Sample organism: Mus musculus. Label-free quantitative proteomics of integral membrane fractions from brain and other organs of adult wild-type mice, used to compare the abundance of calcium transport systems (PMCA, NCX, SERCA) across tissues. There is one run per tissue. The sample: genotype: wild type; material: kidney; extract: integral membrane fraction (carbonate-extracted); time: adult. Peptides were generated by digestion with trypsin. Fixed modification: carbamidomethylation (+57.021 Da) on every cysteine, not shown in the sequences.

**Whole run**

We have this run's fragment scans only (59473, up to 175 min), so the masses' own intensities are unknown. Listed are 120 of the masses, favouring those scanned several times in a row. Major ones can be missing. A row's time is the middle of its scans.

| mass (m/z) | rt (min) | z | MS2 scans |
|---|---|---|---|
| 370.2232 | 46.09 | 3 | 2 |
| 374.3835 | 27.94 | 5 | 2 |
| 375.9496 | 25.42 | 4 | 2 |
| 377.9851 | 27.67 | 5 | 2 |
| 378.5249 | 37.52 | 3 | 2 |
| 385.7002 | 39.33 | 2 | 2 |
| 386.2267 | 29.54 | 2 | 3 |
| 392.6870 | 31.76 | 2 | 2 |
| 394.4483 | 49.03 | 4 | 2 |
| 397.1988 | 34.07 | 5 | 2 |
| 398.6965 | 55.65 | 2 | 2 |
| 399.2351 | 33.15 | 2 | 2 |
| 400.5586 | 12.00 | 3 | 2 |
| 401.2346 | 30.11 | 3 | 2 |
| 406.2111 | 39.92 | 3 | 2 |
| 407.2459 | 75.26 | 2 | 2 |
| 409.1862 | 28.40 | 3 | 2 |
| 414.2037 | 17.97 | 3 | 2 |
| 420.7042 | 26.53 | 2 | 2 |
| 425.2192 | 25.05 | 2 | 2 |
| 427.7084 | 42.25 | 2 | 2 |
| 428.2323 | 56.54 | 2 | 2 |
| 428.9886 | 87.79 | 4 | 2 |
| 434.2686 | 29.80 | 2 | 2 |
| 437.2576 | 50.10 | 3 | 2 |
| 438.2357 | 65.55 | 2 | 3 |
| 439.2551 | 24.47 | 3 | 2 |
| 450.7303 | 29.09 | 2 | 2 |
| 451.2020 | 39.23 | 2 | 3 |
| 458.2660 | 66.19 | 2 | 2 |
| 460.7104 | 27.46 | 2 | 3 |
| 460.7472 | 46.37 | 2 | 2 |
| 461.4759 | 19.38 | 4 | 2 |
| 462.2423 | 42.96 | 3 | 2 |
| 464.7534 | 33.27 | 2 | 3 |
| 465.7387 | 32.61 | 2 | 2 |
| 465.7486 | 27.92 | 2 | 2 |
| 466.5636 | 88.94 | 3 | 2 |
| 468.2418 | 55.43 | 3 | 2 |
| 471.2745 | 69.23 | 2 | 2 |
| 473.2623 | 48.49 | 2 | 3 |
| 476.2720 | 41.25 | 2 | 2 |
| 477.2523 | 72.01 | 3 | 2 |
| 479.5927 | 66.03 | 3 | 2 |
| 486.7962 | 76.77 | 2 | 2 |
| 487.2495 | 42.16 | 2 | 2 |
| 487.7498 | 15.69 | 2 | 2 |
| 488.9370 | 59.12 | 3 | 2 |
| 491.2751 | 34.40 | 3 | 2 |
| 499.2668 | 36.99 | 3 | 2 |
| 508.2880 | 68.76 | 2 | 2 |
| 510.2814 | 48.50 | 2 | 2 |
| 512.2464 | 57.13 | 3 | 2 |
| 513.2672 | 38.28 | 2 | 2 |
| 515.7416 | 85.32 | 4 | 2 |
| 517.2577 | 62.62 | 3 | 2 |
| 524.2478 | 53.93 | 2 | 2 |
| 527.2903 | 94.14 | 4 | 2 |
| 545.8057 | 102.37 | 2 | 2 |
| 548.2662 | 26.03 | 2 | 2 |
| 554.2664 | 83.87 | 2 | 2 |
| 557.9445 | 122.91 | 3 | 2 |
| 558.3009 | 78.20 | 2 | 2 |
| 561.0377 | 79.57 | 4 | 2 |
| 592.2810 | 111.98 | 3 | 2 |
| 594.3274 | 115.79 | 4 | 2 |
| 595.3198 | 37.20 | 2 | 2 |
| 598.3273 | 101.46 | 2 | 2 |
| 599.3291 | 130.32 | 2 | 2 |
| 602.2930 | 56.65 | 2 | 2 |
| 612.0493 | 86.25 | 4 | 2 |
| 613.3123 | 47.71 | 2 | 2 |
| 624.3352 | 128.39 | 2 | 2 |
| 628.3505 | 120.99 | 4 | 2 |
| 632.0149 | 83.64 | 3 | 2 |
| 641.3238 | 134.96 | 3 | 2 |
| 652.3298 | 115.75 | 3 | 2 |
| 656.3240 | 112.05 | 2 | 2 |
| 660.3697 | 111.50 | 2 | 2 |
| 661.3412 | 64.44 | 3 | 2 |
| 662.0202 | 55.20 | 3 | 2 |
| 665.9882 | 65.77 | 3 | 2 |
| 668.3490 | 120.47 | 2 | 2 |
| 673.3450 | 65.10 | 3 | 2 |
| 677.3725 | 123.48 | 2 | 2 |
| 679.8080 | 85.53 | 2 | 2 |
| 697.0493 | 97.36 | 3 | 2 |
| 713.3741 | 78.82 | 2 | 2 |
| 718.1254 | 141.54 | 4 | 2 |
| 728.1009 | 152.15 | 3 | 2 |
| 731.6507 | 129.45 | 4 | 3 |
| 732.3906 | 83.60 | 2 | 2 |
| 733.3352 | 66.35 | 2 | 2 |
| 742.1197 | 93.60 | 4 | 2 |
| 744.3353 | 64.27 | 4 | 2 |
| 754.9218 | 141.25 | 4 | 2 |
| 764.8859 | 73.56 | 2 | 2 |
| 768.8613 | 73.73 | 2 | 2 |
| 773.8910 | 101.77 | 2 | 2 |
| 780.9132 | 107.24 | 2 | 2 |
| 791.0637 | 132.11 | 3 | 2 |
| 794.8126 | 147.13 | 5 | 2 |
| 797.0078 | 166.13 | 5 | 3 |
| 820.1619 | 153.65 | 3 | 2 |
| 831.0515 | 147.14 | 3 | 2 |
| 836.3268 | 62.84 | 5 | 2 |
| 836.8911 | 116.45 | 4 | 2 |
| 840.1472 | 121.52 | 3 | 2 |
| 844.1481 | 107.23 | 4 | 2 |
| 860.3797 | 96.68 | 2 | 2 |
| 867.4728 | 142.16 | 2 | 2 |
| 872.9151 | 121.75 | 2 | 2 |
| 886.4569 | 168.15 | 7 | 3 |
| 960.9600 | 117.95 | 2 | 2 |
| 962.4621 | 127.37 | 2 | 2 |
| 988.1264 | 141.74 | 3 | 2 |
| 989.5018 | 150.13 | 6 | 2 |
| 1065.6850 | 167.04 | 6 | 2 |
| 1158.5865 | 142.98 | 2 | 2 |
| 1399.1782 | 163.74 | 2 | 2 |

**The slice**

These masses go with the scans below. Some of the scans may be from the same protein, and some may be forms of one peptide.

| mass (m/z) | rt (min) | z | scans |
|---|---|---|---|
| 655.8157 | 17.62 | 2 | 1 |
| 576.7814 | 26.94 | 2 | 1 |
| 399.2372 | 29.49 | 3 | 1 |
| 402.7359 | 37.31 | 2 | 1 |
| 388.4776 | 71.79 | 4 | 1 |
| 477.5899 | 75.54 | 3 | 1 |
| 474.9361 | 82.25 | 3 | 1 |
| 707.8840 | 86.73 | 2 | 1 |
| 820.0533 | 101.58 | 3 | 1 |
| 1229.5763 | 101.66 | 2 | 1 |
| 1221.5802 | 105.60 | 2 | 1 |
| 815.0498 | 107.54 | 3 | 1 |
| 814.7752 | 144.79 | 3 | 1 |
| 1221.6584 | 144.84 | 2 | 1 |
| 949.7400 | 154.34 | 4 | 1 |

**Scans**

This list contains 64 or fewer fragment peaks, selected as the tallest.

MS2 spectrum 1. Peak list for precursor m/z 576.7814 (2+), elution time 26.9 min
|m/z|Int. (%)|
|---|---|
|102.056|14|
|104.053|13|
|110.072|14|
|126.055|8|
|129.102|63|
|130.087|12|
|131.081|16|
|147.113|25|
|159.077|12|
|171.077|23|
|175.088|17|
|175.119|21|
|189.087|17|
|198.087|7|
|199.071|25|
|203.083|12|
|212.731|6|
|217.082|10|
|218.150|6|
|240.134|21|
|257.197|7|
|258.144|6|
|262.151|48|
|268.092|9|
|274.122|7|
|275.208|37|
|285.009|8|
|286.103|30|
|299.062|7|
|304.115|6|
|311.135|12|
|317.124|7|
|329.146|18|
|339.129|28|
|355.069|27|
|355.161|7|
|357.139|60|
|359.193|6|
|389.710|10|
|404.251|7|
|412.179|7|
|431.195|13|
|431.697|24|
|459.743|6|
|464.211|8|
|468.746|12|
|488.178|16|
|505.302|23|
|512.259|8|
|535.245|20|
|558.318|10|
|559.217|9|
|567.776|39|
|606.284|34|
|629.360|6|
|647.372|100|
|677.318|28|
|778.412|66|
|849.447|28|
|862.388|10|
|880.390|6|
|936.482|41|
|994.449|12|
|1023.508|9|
Matched peaks:
a1 102.056
immonium M 104.053
y1-H2O 129.102
y1-NH3 130.087
internal-SA-CO 131.081
y1 147.113
internal-SA 159.077
a2 189.087
b2-H2O 199.071
internal-AM 203.083
b2 217.082
internal-EK-H2O 240.134
y2-H2O 257.197
internal-EK 258.144
internal-AMA 274.122
y2 275.208
b3-H2O 286.103
b3 304.115
b4-H2O 357.139
internal-TEK 359.193
y7^2 389.710
y3 404.251
y9-H2O^2 459.743
y9^2 468.746
b5-H2O 488.178
y4 505.302
y10^2 512.259
y5-H2O 558.318
b6-H2O 559.217
precursor-H2O^2 567.776
y6-H2O 629.360
y6 647.372
y7 778.412
y8 849.447
y9 936.482
y10 1023.508
Suggested sequence: ESSAMAATEKK - 99%
Protein: NADH dehydrogenase [ubiquinone] 1 alpha subcomplex subunit 7 (Ndufa7, Q9Z1P6)

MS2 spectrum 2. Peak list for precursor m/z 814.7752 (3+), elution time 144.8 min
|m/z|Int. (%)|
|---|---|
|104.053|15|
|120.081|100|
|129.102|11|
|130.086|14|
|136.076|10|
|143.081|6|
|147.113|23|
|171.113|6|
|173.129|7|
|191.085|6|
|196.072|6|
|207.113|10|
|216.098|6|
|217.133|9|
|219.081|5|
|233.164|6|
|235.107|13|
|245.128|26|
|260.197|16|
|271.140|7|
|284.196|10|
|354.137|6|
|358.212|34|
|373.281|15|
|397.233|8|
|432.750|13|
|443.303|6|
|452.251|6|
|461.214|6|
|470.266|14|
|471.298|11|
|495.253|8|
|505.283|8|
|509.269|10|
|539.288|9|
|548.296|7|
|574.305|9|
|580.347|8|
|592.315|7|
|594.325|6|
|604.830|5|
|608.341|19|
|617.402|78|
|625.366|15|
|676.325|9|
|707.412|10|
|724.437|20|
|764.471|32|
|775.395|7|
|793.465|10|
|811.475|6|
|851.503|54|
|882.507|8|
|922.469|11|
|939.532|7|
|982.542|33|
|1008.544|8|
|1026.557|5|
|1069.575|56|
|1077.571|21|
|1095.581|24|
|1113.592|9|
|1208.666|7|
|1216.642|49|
Matched peaks:
immonium M 104.053
immonium F 120.081
y1-H2O 129.102
y1-NH3 130.086
y1 147.113
b2 171.113
internal-SM-CO 191.085
internal-FS-CO 207.113
internal-SAG 216.098
internal-FP-CO 217.133
internal-SM 219.081
internal-FS 235.107
internal-FP 245.128
y2 260.197
internal-NGV 271.140
b3 284.196
internal-PFL 358.212
y3 373.281
b5-NH3 452.251
internal-PFLI 471.298
internal-FPFL 505.283
b6-NH3 509.269
b7-NH3 608.341
y5 617.402
b7 625.366
b8-NH3 707.412
b8 724.437
y6 764.471
b9 811.475
y7 851.503
b10 882.507
b11 939.532
y8 982.542
b12-H2O 1008.544
b12 1026.557
y9 1069.575
b13-H2O 1095.581
b13 1113.592
b14-H2O 1208.666
y10 1216.642
Suggested sequence: LGLANGVVSAGSSIFSMSFPFLIK - 99%
Protein: Monocarboxylate transporter 8 (Slc16a2, O70324)

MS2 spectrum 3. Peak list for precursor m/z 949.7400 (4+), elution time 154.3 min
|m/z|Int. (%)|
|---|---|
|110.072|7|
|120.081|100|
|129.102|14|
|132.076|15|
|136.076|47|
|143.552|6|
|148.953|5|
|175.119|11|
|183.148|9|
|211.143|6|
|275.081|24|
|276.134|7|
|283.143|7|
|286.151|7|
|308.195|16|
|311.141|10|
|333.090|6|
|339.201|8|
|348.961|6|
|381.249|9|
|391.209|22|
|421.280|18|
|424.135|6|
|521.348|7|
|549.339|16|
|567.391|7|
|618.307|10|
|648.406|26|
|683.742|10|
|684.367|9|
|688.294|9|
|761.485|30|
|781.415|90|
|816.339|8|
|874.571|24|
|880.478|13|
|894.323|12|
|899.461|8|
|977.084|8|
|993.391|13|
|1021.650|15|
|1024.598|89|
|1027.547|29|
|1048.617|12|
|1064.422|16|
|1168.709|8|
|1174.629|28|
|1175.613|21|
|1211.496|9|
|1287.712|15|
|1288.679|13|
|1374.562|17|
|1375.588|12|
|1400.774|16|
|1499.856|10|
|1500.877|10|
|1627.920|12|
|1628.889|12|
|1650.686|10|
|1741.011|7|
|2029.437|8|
Matched peaks:
immonium H 110.072
immonium F 120.081
immonium Y 136.076
y1 175.119
internal-PI-CO 183.148
internal-PI 211.143
b2 275.081
internal-FAG 276.134
internal-FY-CO 283.143
y2-NH3 286.151
internal-PPI 308.195
internal-FY 311.141
internal-PIIG 381.249
y6^2 391.209
internal-PPII 421.280
internal-PPIIGA 549.339
y5 684.367
y6 781.415
b14-H2O^2 816.339
y7 880.478
b7 894.323
b8 993.391
y18^2 1024.598
y8 1027.547
b9 1064.422
y9 1174.629
b10 1211.496
y10 1287.712
b11 1374.562
y11 1400.774
y12 1499.856
y14 1627.920
y15 1741.011
Suggested sequence: NCFGDYHVAFYFAGVPPIIGAVILFFVPLMHQR - 99%
Protein: Monocarboxylate transporter 8 (Slc16a2, O70324)

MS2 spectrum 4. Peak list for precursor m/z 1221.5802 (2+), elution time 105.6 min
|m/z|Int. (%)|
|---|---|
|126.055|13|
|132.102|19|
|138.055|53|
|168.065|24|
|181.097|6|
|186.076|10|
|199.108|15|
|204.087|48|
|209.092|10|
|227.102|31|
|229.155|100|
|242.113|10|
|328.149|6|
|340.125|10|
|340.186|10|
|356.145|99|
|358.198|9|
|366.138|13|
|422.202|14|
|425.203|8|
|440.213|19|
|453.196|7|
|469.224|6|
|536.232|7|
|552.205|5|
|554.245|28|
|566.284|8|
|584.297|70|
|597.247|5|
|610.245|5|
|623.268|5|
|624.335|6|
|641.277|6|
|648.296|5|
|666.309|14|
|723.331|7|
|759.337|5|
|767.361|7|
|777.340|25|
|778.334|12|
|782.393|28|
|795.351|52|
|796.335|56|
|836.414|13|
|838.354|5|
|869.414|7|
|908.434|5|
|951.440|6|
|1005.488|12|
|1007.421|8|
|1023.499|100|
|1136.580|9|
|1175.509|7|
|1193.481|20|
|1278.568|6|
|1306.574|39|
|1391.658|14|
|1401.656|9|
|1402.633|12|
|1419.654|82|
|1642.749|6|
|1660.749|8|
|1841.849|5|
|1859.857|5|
Matched peaks:
y1 132.102
internal-PT-H2O 181.097
internal-PT 199.108
internal-PE-H2O 209.092
internal-PE 227.102
y2 229.155
internal-PGS 242.113
internal-TPE 328.149
internal-SHD 340.125
y3-H2O 340.186
internal-PEE 356.145
y3 358.198
internal-PTPE 425.203
internal-PGSPT 440.213
internal-PEEP 453.196
b4 469.224
internal-PTPEE 554.245
y5-H2O 566.284
y5 584.297
b11^2 597.247
internal-PDPNGE 610.245
internal-PNGELL 624.335
y7 782.393
b7 796.335
y8 869.414
y9-H2O 908.434
y10-H2O 1005.488
b9 1007.421
y10 1023.499
y11 1136.580
b11 1193.481
b12 1306.574
a13 1391.658
b13-H2O 1401.656
b13-NH3 1402.633
b13 1419.654
b16-H2O 1642.749
b16 1660.749
b18-NH3 1841.849
Suggested sequence: MLSHDPDPNGELLPGSPTPEEPI - 99%
Protein: Monocarboxylate transporter 8 (Slc16a2, O70324)

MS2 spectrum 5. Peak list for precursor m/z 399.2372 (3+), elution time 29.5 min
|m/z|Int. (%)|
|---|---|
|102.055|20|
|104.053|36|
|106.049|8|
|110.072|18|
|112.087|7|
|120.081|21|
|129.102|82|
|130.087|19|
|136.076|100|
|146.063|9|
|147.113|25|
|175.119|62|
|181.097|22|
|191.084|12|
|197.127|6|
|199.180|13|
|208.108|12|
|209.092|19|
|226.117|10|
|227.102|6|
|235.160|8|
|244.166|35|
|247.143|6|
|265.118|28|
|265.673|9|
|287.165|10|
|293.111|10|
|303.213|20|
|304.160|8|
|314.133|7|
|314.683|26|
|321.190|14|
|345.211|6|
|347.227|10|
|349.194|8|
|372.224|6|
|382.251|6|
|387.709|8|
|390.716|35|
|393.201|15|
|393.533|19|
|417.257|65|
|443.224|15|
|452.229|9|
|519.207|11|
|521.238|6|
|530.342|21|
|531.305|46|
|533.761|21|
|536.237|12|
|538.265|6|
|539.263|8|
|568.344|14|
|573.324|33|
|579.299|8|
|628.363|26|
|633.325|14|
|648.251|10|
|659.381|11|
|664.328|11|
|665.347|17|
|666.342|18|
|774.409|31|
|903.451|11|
Matched peaks:
immonium M 104.053
immonium R-NH3 112.087
y1 175.119
y2 303.213
y5^2 314.683
y4 531.305
b6 568.344
y5 628.363
Suggested sequence: KAVTPAPPMKR - 90%
Protein: NADH dehydrogenase [ubiquinone] 1 alpha subcomplex subunit 7 (Ndufa7, Q9Z1P6)
Likely co-fragmented peptide: KYEDEINKR (3+), giving y3 417.257, y4 530.342, b4 536.237, y5 659.381, y6 774.409, y7 903.451

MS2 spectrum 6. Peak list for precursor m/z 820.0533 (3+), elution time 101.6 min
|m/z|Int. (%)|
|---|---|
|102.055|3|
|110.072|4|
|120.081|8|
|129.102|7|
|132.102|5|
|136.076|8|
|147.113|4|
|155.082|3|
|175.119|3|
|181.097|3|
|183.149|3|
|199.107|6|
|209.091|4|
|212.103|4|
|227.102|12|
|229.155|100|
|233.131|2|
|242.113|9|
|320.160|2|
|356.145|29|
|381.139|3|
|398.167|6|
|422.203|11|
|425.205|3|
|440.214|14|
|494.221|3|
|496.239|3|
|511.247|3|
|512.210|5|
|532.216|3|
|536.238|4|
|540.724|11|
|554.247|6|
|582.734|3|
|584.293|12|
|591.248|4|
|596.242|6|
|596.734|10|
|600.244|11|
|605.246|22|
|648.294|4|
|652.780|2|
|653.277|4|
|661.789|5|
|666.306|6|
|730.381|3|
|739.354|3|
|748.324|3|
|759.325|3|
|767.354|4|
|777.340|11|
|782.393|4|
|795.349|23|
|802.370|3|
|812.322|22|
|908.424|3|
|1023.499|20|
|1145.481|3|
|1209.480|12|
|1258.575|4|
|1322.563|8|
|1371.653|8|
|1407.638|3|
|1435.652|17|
Against scan 4, this peptide measures about 15.99 Da heavier. The peaks in common include that scan's y1, y2, y5, y7 and y10. Shifted by that mass, divided by the ion's charge: that scan's b7 to 812.322, b11 to 1209.480, b11^2 to 605.246, b12 to 1322.563, b13 to 1435.652.
Matched peaks:
immonium E 102.055
immonium H 110.072
y1 132.102
internal-PG 155.082
internal-PT-H2O 181.097
internal-PT 199.107
internal-PE-H2O 209.091
internal-PN 212.103
internal-PE 227.102
y2 229.155
a2 233.131
internal-PGS 242.113
a3 320.160
internal-PEE 356.145
internal-PNGE 398.167
internal-PTPE 425.205
internal-PGSPT 440.214
internal-PNGEL 511.247
b9^2 512.210
b10-NH3^2 532.216
b10^2 540.724
internal-PTPEE 554.247
y5 584.293
b11-H2O^2 596.242
b11-NH3^2 596.734
b5 600.244
b11^2 605.246
b12-H2O^2 652.780
b12-NH3^2 653.277
b12^2 661.789
b7-CH4SO 748.324
y7 782.393
b7 812.322
y10 1023.499
b11-CH4SO 1145.481
b11 1209.480
b12-CH4SO 1258.575
b12 1322.563
b13-CH4SO 1371.653
b13 1435.652
Suggested sequence: M[Oxidation]LSHDPDPNGELLPGSPTPEEPI - 99%
Protein: Monocarboxylate transporter 8 (Slc16a2, O70324)

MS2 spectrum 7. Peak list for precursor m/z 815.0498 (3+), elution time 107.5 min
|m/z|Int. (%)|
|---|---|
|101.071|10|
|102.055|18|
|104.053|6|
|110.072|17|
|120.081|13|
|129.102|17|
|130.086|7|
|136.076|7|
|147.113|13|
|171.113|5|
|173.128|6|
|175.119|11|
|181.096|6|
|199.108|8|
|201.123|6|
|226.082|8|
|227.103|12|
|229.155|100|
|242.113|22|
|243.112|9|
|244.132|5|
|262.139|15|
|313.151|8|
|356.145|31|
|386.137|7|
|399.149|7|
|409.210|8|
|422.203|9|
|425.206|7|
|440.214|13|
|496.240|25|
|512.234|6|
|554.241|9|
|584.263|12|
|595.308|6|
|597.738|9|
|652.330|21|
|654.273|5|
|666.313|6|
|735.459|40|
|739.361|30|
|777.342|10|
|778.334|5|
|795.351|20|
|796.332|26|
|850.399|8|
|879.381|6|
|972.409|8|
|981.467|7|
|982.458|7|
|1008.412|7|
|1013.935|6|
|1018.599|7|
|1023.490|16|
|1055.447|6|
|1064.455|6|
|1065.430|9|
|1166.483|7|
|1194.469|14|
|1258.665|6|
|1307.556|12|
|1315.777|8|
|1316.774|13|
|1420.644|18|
Against scan 4, the neutral mass is about 0.98 Da heavier. The peaks in common include scan 4's b7, y2 and y10. Shifted by that mass, divided by the ion's charge: that scan's b9 to 1008.412, b11 to 1194.469, b11^2 to 597.738, b12 to 1307.556, b13 to 1420.644.
Matched peaks:
immonium E 102.055
immonium M 104.053
immonium H 110.072
y2 229.155
internal-PGS 242.113
internal-PEE 356.145
internal-PN[Deamidated]GE 399.149
internal-PTPE 425.206
internal-PGSPT 440.214
internal-PN[Deamidated]GEL 512.234
internal-PTPEE 554.241
b11^2 597.738
b12^2 654.273
b7-H2O 778.334
b7 796.332
b9 1008.412
y10 1023.490
b10 1065.430
a11 1166.483
b11 1194.469
b12 1307.556
b13 1420.644
Suggested sequence: MLSHDPDPN[Deamidated]GELLPGSPTPEEPI - 85%
Protein: Monocarboxylate transporter 8 (Slc16a2, O70324)

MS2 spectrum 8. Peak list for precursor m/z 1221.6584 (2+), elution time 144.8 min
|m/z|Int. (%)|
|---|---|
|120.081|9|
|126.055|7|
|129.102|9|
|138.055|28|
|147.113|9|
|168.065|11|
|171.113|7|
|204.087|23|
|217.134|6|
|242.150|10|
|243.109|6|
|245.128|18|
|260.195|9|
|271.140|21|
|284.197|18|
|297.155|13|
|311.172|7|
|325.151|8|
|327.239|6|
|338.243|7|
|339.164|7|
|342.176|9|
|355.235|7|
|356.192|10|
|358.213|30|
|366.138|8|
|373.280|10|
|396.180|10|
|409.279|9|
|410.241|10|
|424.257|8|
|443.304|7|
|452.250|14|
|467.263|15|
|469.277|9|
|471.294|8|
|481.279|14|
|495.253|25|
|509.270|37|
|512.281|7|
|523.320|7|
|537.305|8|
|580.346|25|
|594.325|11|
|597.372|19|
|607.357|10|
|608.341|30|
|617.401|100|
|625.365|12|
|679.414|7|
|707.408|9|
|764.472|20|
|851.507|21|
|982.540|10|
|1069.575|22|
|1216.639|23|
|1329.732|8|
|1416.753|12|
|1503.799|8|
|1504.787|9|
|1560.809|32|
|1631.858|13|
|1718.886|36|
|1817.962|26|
The same neutral mass as scan 2, in a different charge state and at about the same time. The peaks in common include scan 2's y2, y3, y5, y6, y7, y8, y9 and y10.
Matched peaks:
immonium F 120.081
y1-H2O 129.102
y1 147.113
b2 171.113
internal-FP-CO 217.134
internal-GLA 242.150
internal-ANG 243.109
internal-FP 245.128
y2 260.195
internal-NGV 271.140
b3 284.197
a4 327.239
internal-ANGV 342.176
b4 355.235
internal-GLAN 356.192
internal-PFL 358.213
y3 373.280
b5-NH3 452.250
b5 469.277
internal-PFLI 471.294
b6-NH3 509.270
a7 597.372
b7-H2O 607.357
b7-NH3 608.341
y5 617.401
b7 625.365
b8-NH3 707.408
y6 764.472
y7 851.507
y8 982.540
y9 1069.575
y10 1216.639
y11 1329.732
y12 1416.753
y13 1503.799
y14 1560.809
y15 1631.858
y16 1718.886
y17 1817.962
Suggested sequence: LGLANGVVSAGSSIFSMSFPFLIK - 99%
Protein: Monocarboxylate transporter 8 (Slc16a2, O70324)

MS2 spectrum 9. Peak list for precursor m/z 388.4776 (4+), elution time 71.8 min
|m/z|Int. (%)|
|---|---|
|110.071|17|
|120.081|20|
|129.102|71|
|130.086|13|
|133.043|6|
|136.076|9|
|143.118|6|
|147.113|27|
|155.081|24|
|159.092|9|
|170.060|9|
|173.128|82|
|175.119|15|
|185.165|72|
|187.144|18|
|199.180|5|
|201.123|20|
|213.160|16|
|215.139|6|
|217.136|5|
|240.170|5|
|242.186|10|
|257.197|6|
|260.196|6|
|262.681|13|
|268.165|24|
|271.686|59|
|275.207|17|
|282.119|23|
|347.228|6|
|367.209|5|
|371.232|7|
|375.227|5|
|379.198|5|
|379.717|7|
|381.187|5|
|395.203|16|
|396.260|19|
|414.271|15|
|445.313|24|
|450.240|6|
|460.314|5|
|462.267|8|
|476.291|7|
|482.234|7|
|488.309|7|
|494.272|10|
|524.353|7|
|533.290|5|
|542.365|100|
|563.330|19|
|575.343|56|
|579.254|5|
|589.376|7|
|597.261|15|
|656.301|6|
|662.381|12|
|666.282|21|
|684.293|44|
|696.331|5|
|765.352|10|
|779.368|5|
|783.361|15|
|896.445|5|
Matched peaks:
immonium H 110.071
y1-H2O 129.102
y1-NH3 130.086
y1 147.113
a2 185.165
b2 213.160
y2-H2O 257.197
internal-IPG 268.165
y5^2 271.686
y2 275.207
internal-SGH 282.119
internal-VSGH 381.187
internal-SGHI 395.203
internal-PGLK 396.260
y4 445.313
b5 494.272
y5 542.365
b9 896.445
Suggested sequence: LVSGHISDSIPGLKK - 99%
Protein: Monocarboxylate transporter 8 (Slc16a2, O70324)

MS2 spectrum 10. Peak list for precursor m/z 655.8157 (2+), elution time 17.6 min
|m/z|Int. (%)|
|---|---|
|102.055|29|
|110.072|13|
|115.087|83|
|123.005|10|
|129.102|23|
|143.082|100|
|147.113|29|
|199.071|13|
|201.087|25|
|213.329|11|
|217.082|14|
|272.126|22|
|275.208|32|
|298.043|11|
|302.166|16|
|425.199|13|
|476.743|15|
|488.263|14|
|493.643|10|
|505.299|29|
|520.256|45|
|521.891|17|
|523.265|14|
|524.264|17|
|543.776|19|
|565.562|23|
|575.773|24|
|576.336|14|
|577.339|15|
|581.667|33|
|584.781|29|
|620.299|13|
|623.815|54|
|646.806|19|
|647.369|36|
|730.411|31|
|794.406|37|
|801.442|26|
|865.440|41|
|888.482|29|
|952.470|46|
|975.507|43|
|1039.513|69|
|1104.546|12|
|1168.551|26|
Compared with scan 1, this peptide measures about 158.07 Da heavier. Shared peaks include scan 1's y1, y2, y4 and y6.
Matched peaks:
immonium E 102.055
a2 115.087
y1-H2O 129.102
b2 143.082
y1 147.113
internal-ES-H2O 199.071
internal-AE 201.087
internal-ES 217.082
b3 272.126
y2 275.208
y9^2 476.743
y4 505.299
y10^2 520.256
y11-H2O^2 575.773
y5 576.336
y11^2 584.781
y12^2 620.299
precursor-CH4SO^2 623.815
precursor-H2O^2 646.806
y6 647.369
y7-CH4SO 730.411
y7 794.406
y8-CH4SO 801.442
y8 865.440
y9-CH4SO 888.482
y9 952.470
y10-CH4SO 975.507
y10 1039.513
y11 1168.551
Suggested sequence: AAESSAM[Oxidation]AATEKK - 99%
Protein: NADH dehydrogenase [ubiquinone] 1 alpha subcomplex subunit 7 (Ndufa7, Q9Z1P6)

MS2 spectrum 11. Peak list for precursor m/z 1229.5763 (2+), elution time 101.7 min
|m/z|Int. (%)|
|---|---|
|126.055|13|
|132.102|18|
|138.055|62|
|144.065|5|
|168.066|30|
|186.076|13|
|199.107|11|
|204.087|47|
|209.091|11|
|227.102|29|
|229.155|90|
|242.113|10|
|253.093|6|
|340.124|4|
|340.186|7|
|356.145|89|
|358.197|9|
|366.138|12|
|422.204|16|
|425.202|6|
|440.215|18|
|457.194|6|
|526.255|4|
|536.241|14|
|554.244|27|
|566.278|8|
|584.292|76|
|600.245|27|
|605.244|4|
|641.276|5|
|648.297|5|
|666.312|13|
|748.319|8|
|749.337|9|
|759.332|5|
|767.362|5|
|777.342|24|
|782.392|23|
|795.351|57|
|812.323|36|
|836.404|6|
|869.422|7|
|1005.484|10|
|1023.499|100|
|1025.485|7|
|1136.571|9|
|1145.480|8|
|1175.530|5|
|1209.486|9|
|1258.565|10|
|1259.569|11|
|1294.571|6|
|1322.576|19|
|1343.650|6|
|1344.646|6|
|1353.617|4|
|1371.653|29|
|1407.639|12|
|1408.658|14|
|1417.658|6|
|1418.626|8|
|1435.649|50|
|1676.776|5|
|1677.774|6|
Same neutral mass as scan 6, at another charge and at about the same time. Recurring here: that scan's b11^2, b12, b13, y1, y2, y5, y7 and y10.
Matched peaks:
y1 132.102
internal-PT 199.107
internal-PE-H2O 209.091
internal-PE 227.102
y2 229.155
internal-PGS 242.113
internal-HD 253.093
internal-SHD 340.124
y3-H2O 340.186
internal-PEE 356.145
y3 358.197
internal-PTPE 425.202
internal-PGSPT 440.215
internal-TPEE 457.194
internal-PTPEE 554.244
y5-H2O 566.278
y5 584.292
b5 600.245
b11^2 605.244
y7 782.392
b7 812.323
y8 869.422
y10-H2O 1005.484
y10 1023.499
y11 1136.571
b11-CH4SO 1145.480
b11 1209.486
b12-CH4SO 1258.565
b12-CH4SO M+1 1259.569
a12 1294.571
b12 1322.576
b13-CH4SO 1371.653
b13-NH3 1418.626
b13 1435.649
Suggested sequence: M[Oxidation]LSHDPDPNGELLPGSPTPEEPI - 99%
Protein: Monocarboxylate transporter 8 (Slc16a2, O70324)

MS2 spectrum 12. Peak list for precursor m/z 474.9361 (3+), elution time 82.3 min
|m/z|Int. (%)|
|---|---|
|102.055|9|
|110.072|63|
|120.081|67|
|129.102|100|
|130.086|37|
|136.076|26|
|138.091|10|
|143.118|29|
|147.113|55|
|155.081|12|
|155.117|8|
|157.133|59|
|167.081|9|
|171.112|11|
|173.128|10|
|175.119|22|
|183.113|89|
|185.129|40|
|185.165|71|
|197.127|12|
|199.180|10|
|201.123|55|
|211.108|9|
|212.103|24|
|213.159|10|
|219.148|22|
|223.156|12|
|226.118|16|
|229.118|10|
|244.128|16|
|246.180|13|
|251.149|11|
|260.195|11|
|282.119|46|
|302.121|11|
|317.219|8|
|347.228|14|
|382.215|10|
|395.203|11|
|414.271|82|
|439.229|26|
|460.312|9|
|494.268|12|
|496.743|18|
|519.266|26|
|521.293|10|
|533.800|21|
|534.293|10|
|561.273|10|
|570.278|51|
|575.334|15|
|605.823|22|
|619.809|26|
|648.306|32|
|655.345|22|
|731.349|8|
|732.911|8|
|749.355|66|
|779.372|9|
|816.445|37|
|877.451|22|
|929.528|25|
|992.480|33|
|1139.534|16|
Against scan 9, the neutral mass is about 128.09 Da lighter. Recurring here: scan 9's b2, b5 and y1. Shifted by that mass: that scan's y4 to 317.219 (y3 here), y5 to 414.271 (y4 here).
Matched peaks:
immonium H 110.072
y1-H2O 129.102
y1-NH3 130.086
y1 147.113
a2 185.165
b2 213.159
internal-VSG-H2O 226.118
internal-VSG 244.128
y2 260.195
internal-SGH 282.119
y3 317.219
internal-SGHI 395.203
y4 414.271
b5 494.268
y10^2 533.800
y12^2 605.823
y8 816.445
y9 929.528
Suggested sequence: LVSGHISDSIPGLK - 99%
Protein: Monocarboxylate transporter 8 (Slc16a2, O70324)
Likely co-fragmented peptide: LAVFDKTEGTWR (3+), giving y1 175.119, b2 185.129, y4 519.266, y5 648.306, y6 749.355, y7 877.451, y8 992.480

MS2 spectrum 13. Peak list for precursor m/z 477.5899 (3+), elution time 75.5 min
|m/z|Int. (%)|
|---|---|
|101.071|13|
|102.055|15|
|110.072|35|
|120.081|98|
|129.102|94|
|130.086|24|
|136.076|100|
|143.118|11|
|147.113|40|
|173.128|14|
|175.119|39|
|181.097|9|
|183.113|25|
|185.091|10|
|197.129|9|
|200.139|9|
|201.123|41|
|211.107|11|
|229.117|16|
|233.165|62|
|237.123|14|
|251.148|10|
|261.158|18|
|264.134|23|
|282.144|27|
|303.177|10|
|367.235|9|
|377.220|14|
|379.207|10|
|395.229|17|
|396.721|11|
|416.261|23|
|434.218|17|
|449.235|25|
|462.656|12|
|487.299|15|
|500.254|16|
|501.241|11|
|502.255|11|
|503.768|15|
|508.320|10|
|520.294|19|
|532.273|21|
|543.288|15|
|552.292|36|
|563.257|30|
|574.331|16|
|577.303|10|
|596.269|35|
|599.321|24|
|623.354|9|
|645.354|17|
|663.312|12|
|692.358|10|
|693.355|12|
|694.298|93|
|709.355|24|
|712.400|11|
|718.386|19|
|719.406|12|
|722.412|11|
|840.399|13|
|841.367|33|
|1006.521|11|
Matched peaks:
immonium Q 101.071
a1 102.055
y1-H2O 129.102
y1-NH3 130.086
y1 147.113
a2 201.123
b2-H2O 211.107
b2 229.117
internal-PPS-H2O 264.134
internal-PPS 282.144
internal-PPSI 395.229
y4 449.235
y9^2 503.768
y10-CH4SO^2 520.294
y5-CH4SO 532.273
y10-H2O^2 543.288
y10^2 552.292
y5 596.269
y6-CH4SO 645.354
y6 709.355
b7 722.412
y9 1006.521
Suggested sequence: EVVPPSIIM[Oxidation]SSQK - 99%
Protein: NADH dehydrogenase [ubiquinone] 1 alpha subcomplex subunit 7 (Ndufa7, Q9Z1P6)

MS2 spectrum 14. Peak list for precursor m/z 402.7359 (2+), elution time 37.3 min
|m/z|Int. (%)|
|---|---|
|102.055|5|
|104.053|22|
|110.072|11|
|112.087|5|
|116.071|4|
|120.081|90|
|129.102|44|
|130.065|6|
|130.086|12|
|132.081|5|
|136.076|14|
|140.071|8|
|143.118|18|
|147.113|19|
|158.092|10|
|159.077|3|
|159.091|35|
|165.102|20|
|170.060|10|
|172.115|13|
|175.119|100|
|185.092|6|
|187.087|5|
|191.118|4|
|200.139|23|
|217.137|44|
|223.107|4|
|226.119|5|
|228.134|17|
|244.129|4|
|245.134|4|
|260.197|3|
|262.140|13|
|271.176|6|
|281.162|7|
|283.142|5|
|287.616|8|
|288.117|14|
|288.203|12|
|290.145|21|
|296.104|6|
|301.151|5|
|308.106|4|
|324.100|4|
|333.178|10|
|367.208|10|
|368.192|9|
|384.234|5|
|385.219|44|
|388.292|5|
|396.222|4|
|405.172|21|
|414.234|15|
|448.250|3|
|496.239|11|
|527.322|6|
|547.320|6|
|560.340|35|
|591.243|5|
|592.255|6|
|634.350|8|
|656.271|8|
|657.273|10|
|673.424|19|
Matched peaks:
immonium M 104.053
y1-H2O 129.102
y1-NH3 130.086
y1 147.113
a2 217.137
b2 245.134
y2 260.197
y3 388.292
y5 560.340
y6 673.424
Suggested sequence: MLGDKIK - 55% or MLGIKDK - 15%
Protein: Monocarboxylate transporter 8 (Slc16a2, O70324), if the peptide is right

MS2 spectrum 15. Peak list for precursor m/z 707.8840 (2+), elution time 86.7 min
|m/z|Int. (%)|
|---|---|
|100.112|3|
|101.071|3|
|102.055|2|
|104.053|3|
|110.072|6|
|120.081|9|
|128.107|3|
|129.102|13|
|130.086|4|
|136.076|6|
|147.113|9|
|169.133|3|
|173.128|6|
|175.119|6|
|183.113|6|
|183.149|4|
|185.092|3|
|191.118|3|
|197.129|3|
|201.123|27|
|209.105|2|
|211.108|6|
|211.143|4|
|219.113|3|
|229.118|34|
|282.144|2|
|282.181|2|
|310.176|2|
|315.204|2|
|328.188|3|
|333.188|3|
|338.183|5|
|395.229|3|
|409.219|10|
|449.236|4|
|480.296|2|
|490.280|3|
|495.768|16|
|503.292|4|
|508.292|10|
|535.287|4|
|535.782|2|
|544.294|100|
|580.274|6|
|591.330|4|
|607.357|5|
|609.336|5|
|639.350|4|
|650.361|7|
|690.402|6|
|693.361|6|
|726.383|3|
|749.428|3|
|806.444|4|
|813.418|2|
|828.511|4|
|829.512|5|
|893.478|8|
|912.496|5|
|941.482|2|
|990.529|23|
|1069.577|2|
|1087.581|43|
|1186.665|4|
Compared with scan 13, the neutral mass is about 15.99 Da lighter. Shared peaks include scan 13's b2, y1 and y4. Shifted by that mass, divided by the ion's charge: that scan's y5 to 580.274, y6 to 693.361, y9 to 990.529, y9^2 to 495.768, y10^2 to 544.294.
Matched peaks:
immonium Q 101.071
a1 102.055
immonium M 104.053
y1-H2O 129.102
y1-NH3 130.086
y1 147.113
internal-VP-CO 169.133
internal-PS 185.092
internal-VP 197.129
a2 201.123
b2-H2O 211.108
b2 229.118
internal-PPS 282.144
b3-H2O 310.176
b3 328.188
internal-PPSI 395.229
y4 449.236
y9^2 495.768
y10-H2O^2 535.287
y10-NH3^2 535.782
y10^2 544.294
y5 580.274
internal-PPSIIM 639.350
y6 693.361
y7 806.444
y8 893.478
y9 990.529
y10-H2O 1069.577
y10 1087.581
Suggested sequence: EVVPPSIIMSSQK - 99%
Protein: NADH dehydrogenase [ubiquinone] 1 alpha subcomplex subunit 7 (Ndufa7, Q9Z1P6)

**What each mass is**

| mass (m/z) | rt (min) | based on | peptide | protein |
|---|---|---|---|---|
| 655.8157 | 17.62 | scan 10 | AAESSAM[Oxidation]AATEKK | Ndufa7 |
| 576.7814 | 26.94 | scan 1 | ESSAMAATEKK | Ndufa7 |
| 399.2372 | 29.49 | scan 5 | KAVTPAPPMKR | Ndufa7 |
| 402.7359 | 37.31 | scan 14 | MLGDKIK (uncertain) | Slc16a2, if the peptide is right |
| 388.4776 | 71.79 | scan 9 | LVSGHISDSIPGLKK | Slc16a2 |
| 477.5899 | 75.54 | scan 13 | EVVPPSIIM[Oxidation]SSQK | Ndufa7 |
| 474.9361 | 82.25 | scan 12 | LVSGHISDSIPGLK | Slc16a2 |
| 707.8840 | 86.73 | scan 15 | EVVPPSIIMSSQK | Ndufa7 |
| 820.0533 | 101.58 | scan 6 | M[Oxidation]LSHDPDPNGELLPGSPTPEEPI | Slc16a2 |
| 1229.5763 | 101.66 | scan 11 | M[Oxidation]LSHDPDPNGELLPGSPTPEEPI | Slc16a2 |
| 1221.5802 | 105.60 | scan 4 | MLSHDPDPNGELLPGSPTPEEPI | Slc16a2 |
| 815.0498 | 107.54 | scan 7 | MLSHDPDPN[Deamidated]GELLPGSPTPEEPI | Slc16a2 |
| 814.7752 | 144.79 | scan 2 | LGLANGVVSAGSSIFSMSFPFLIK | Slc16a2 |
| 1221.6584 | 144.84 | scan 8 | LGLANGVVSAGSSIFSMSFPFLIK | Slc16a2 |
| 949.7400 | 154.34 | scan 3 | NCFGDYHVAFYFAGVPPIIGAVILFFVPLMHQR | Slc16a2 |

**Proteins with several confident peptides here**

- Scans 1, 5, 10, 13 and 15: 4 peptides of NADH dehydrogenase [ubiquinone] 1 alpha subcomplex subunit 7 (Ndufa7, Q9Z1P6). These scans cover residues 62-74 and 81-103 of its 113 residues.
- Scans 2, 3, 4, 6, 7, 8, 9, 11 and 12: 5 peptides of Monocarboxylate transporter 8 (Slc16a2, O70324). These scans cover residues 234-257, 378-392, 477-509 and 523-545 of its 545 residues. Scan 14 may belong here too.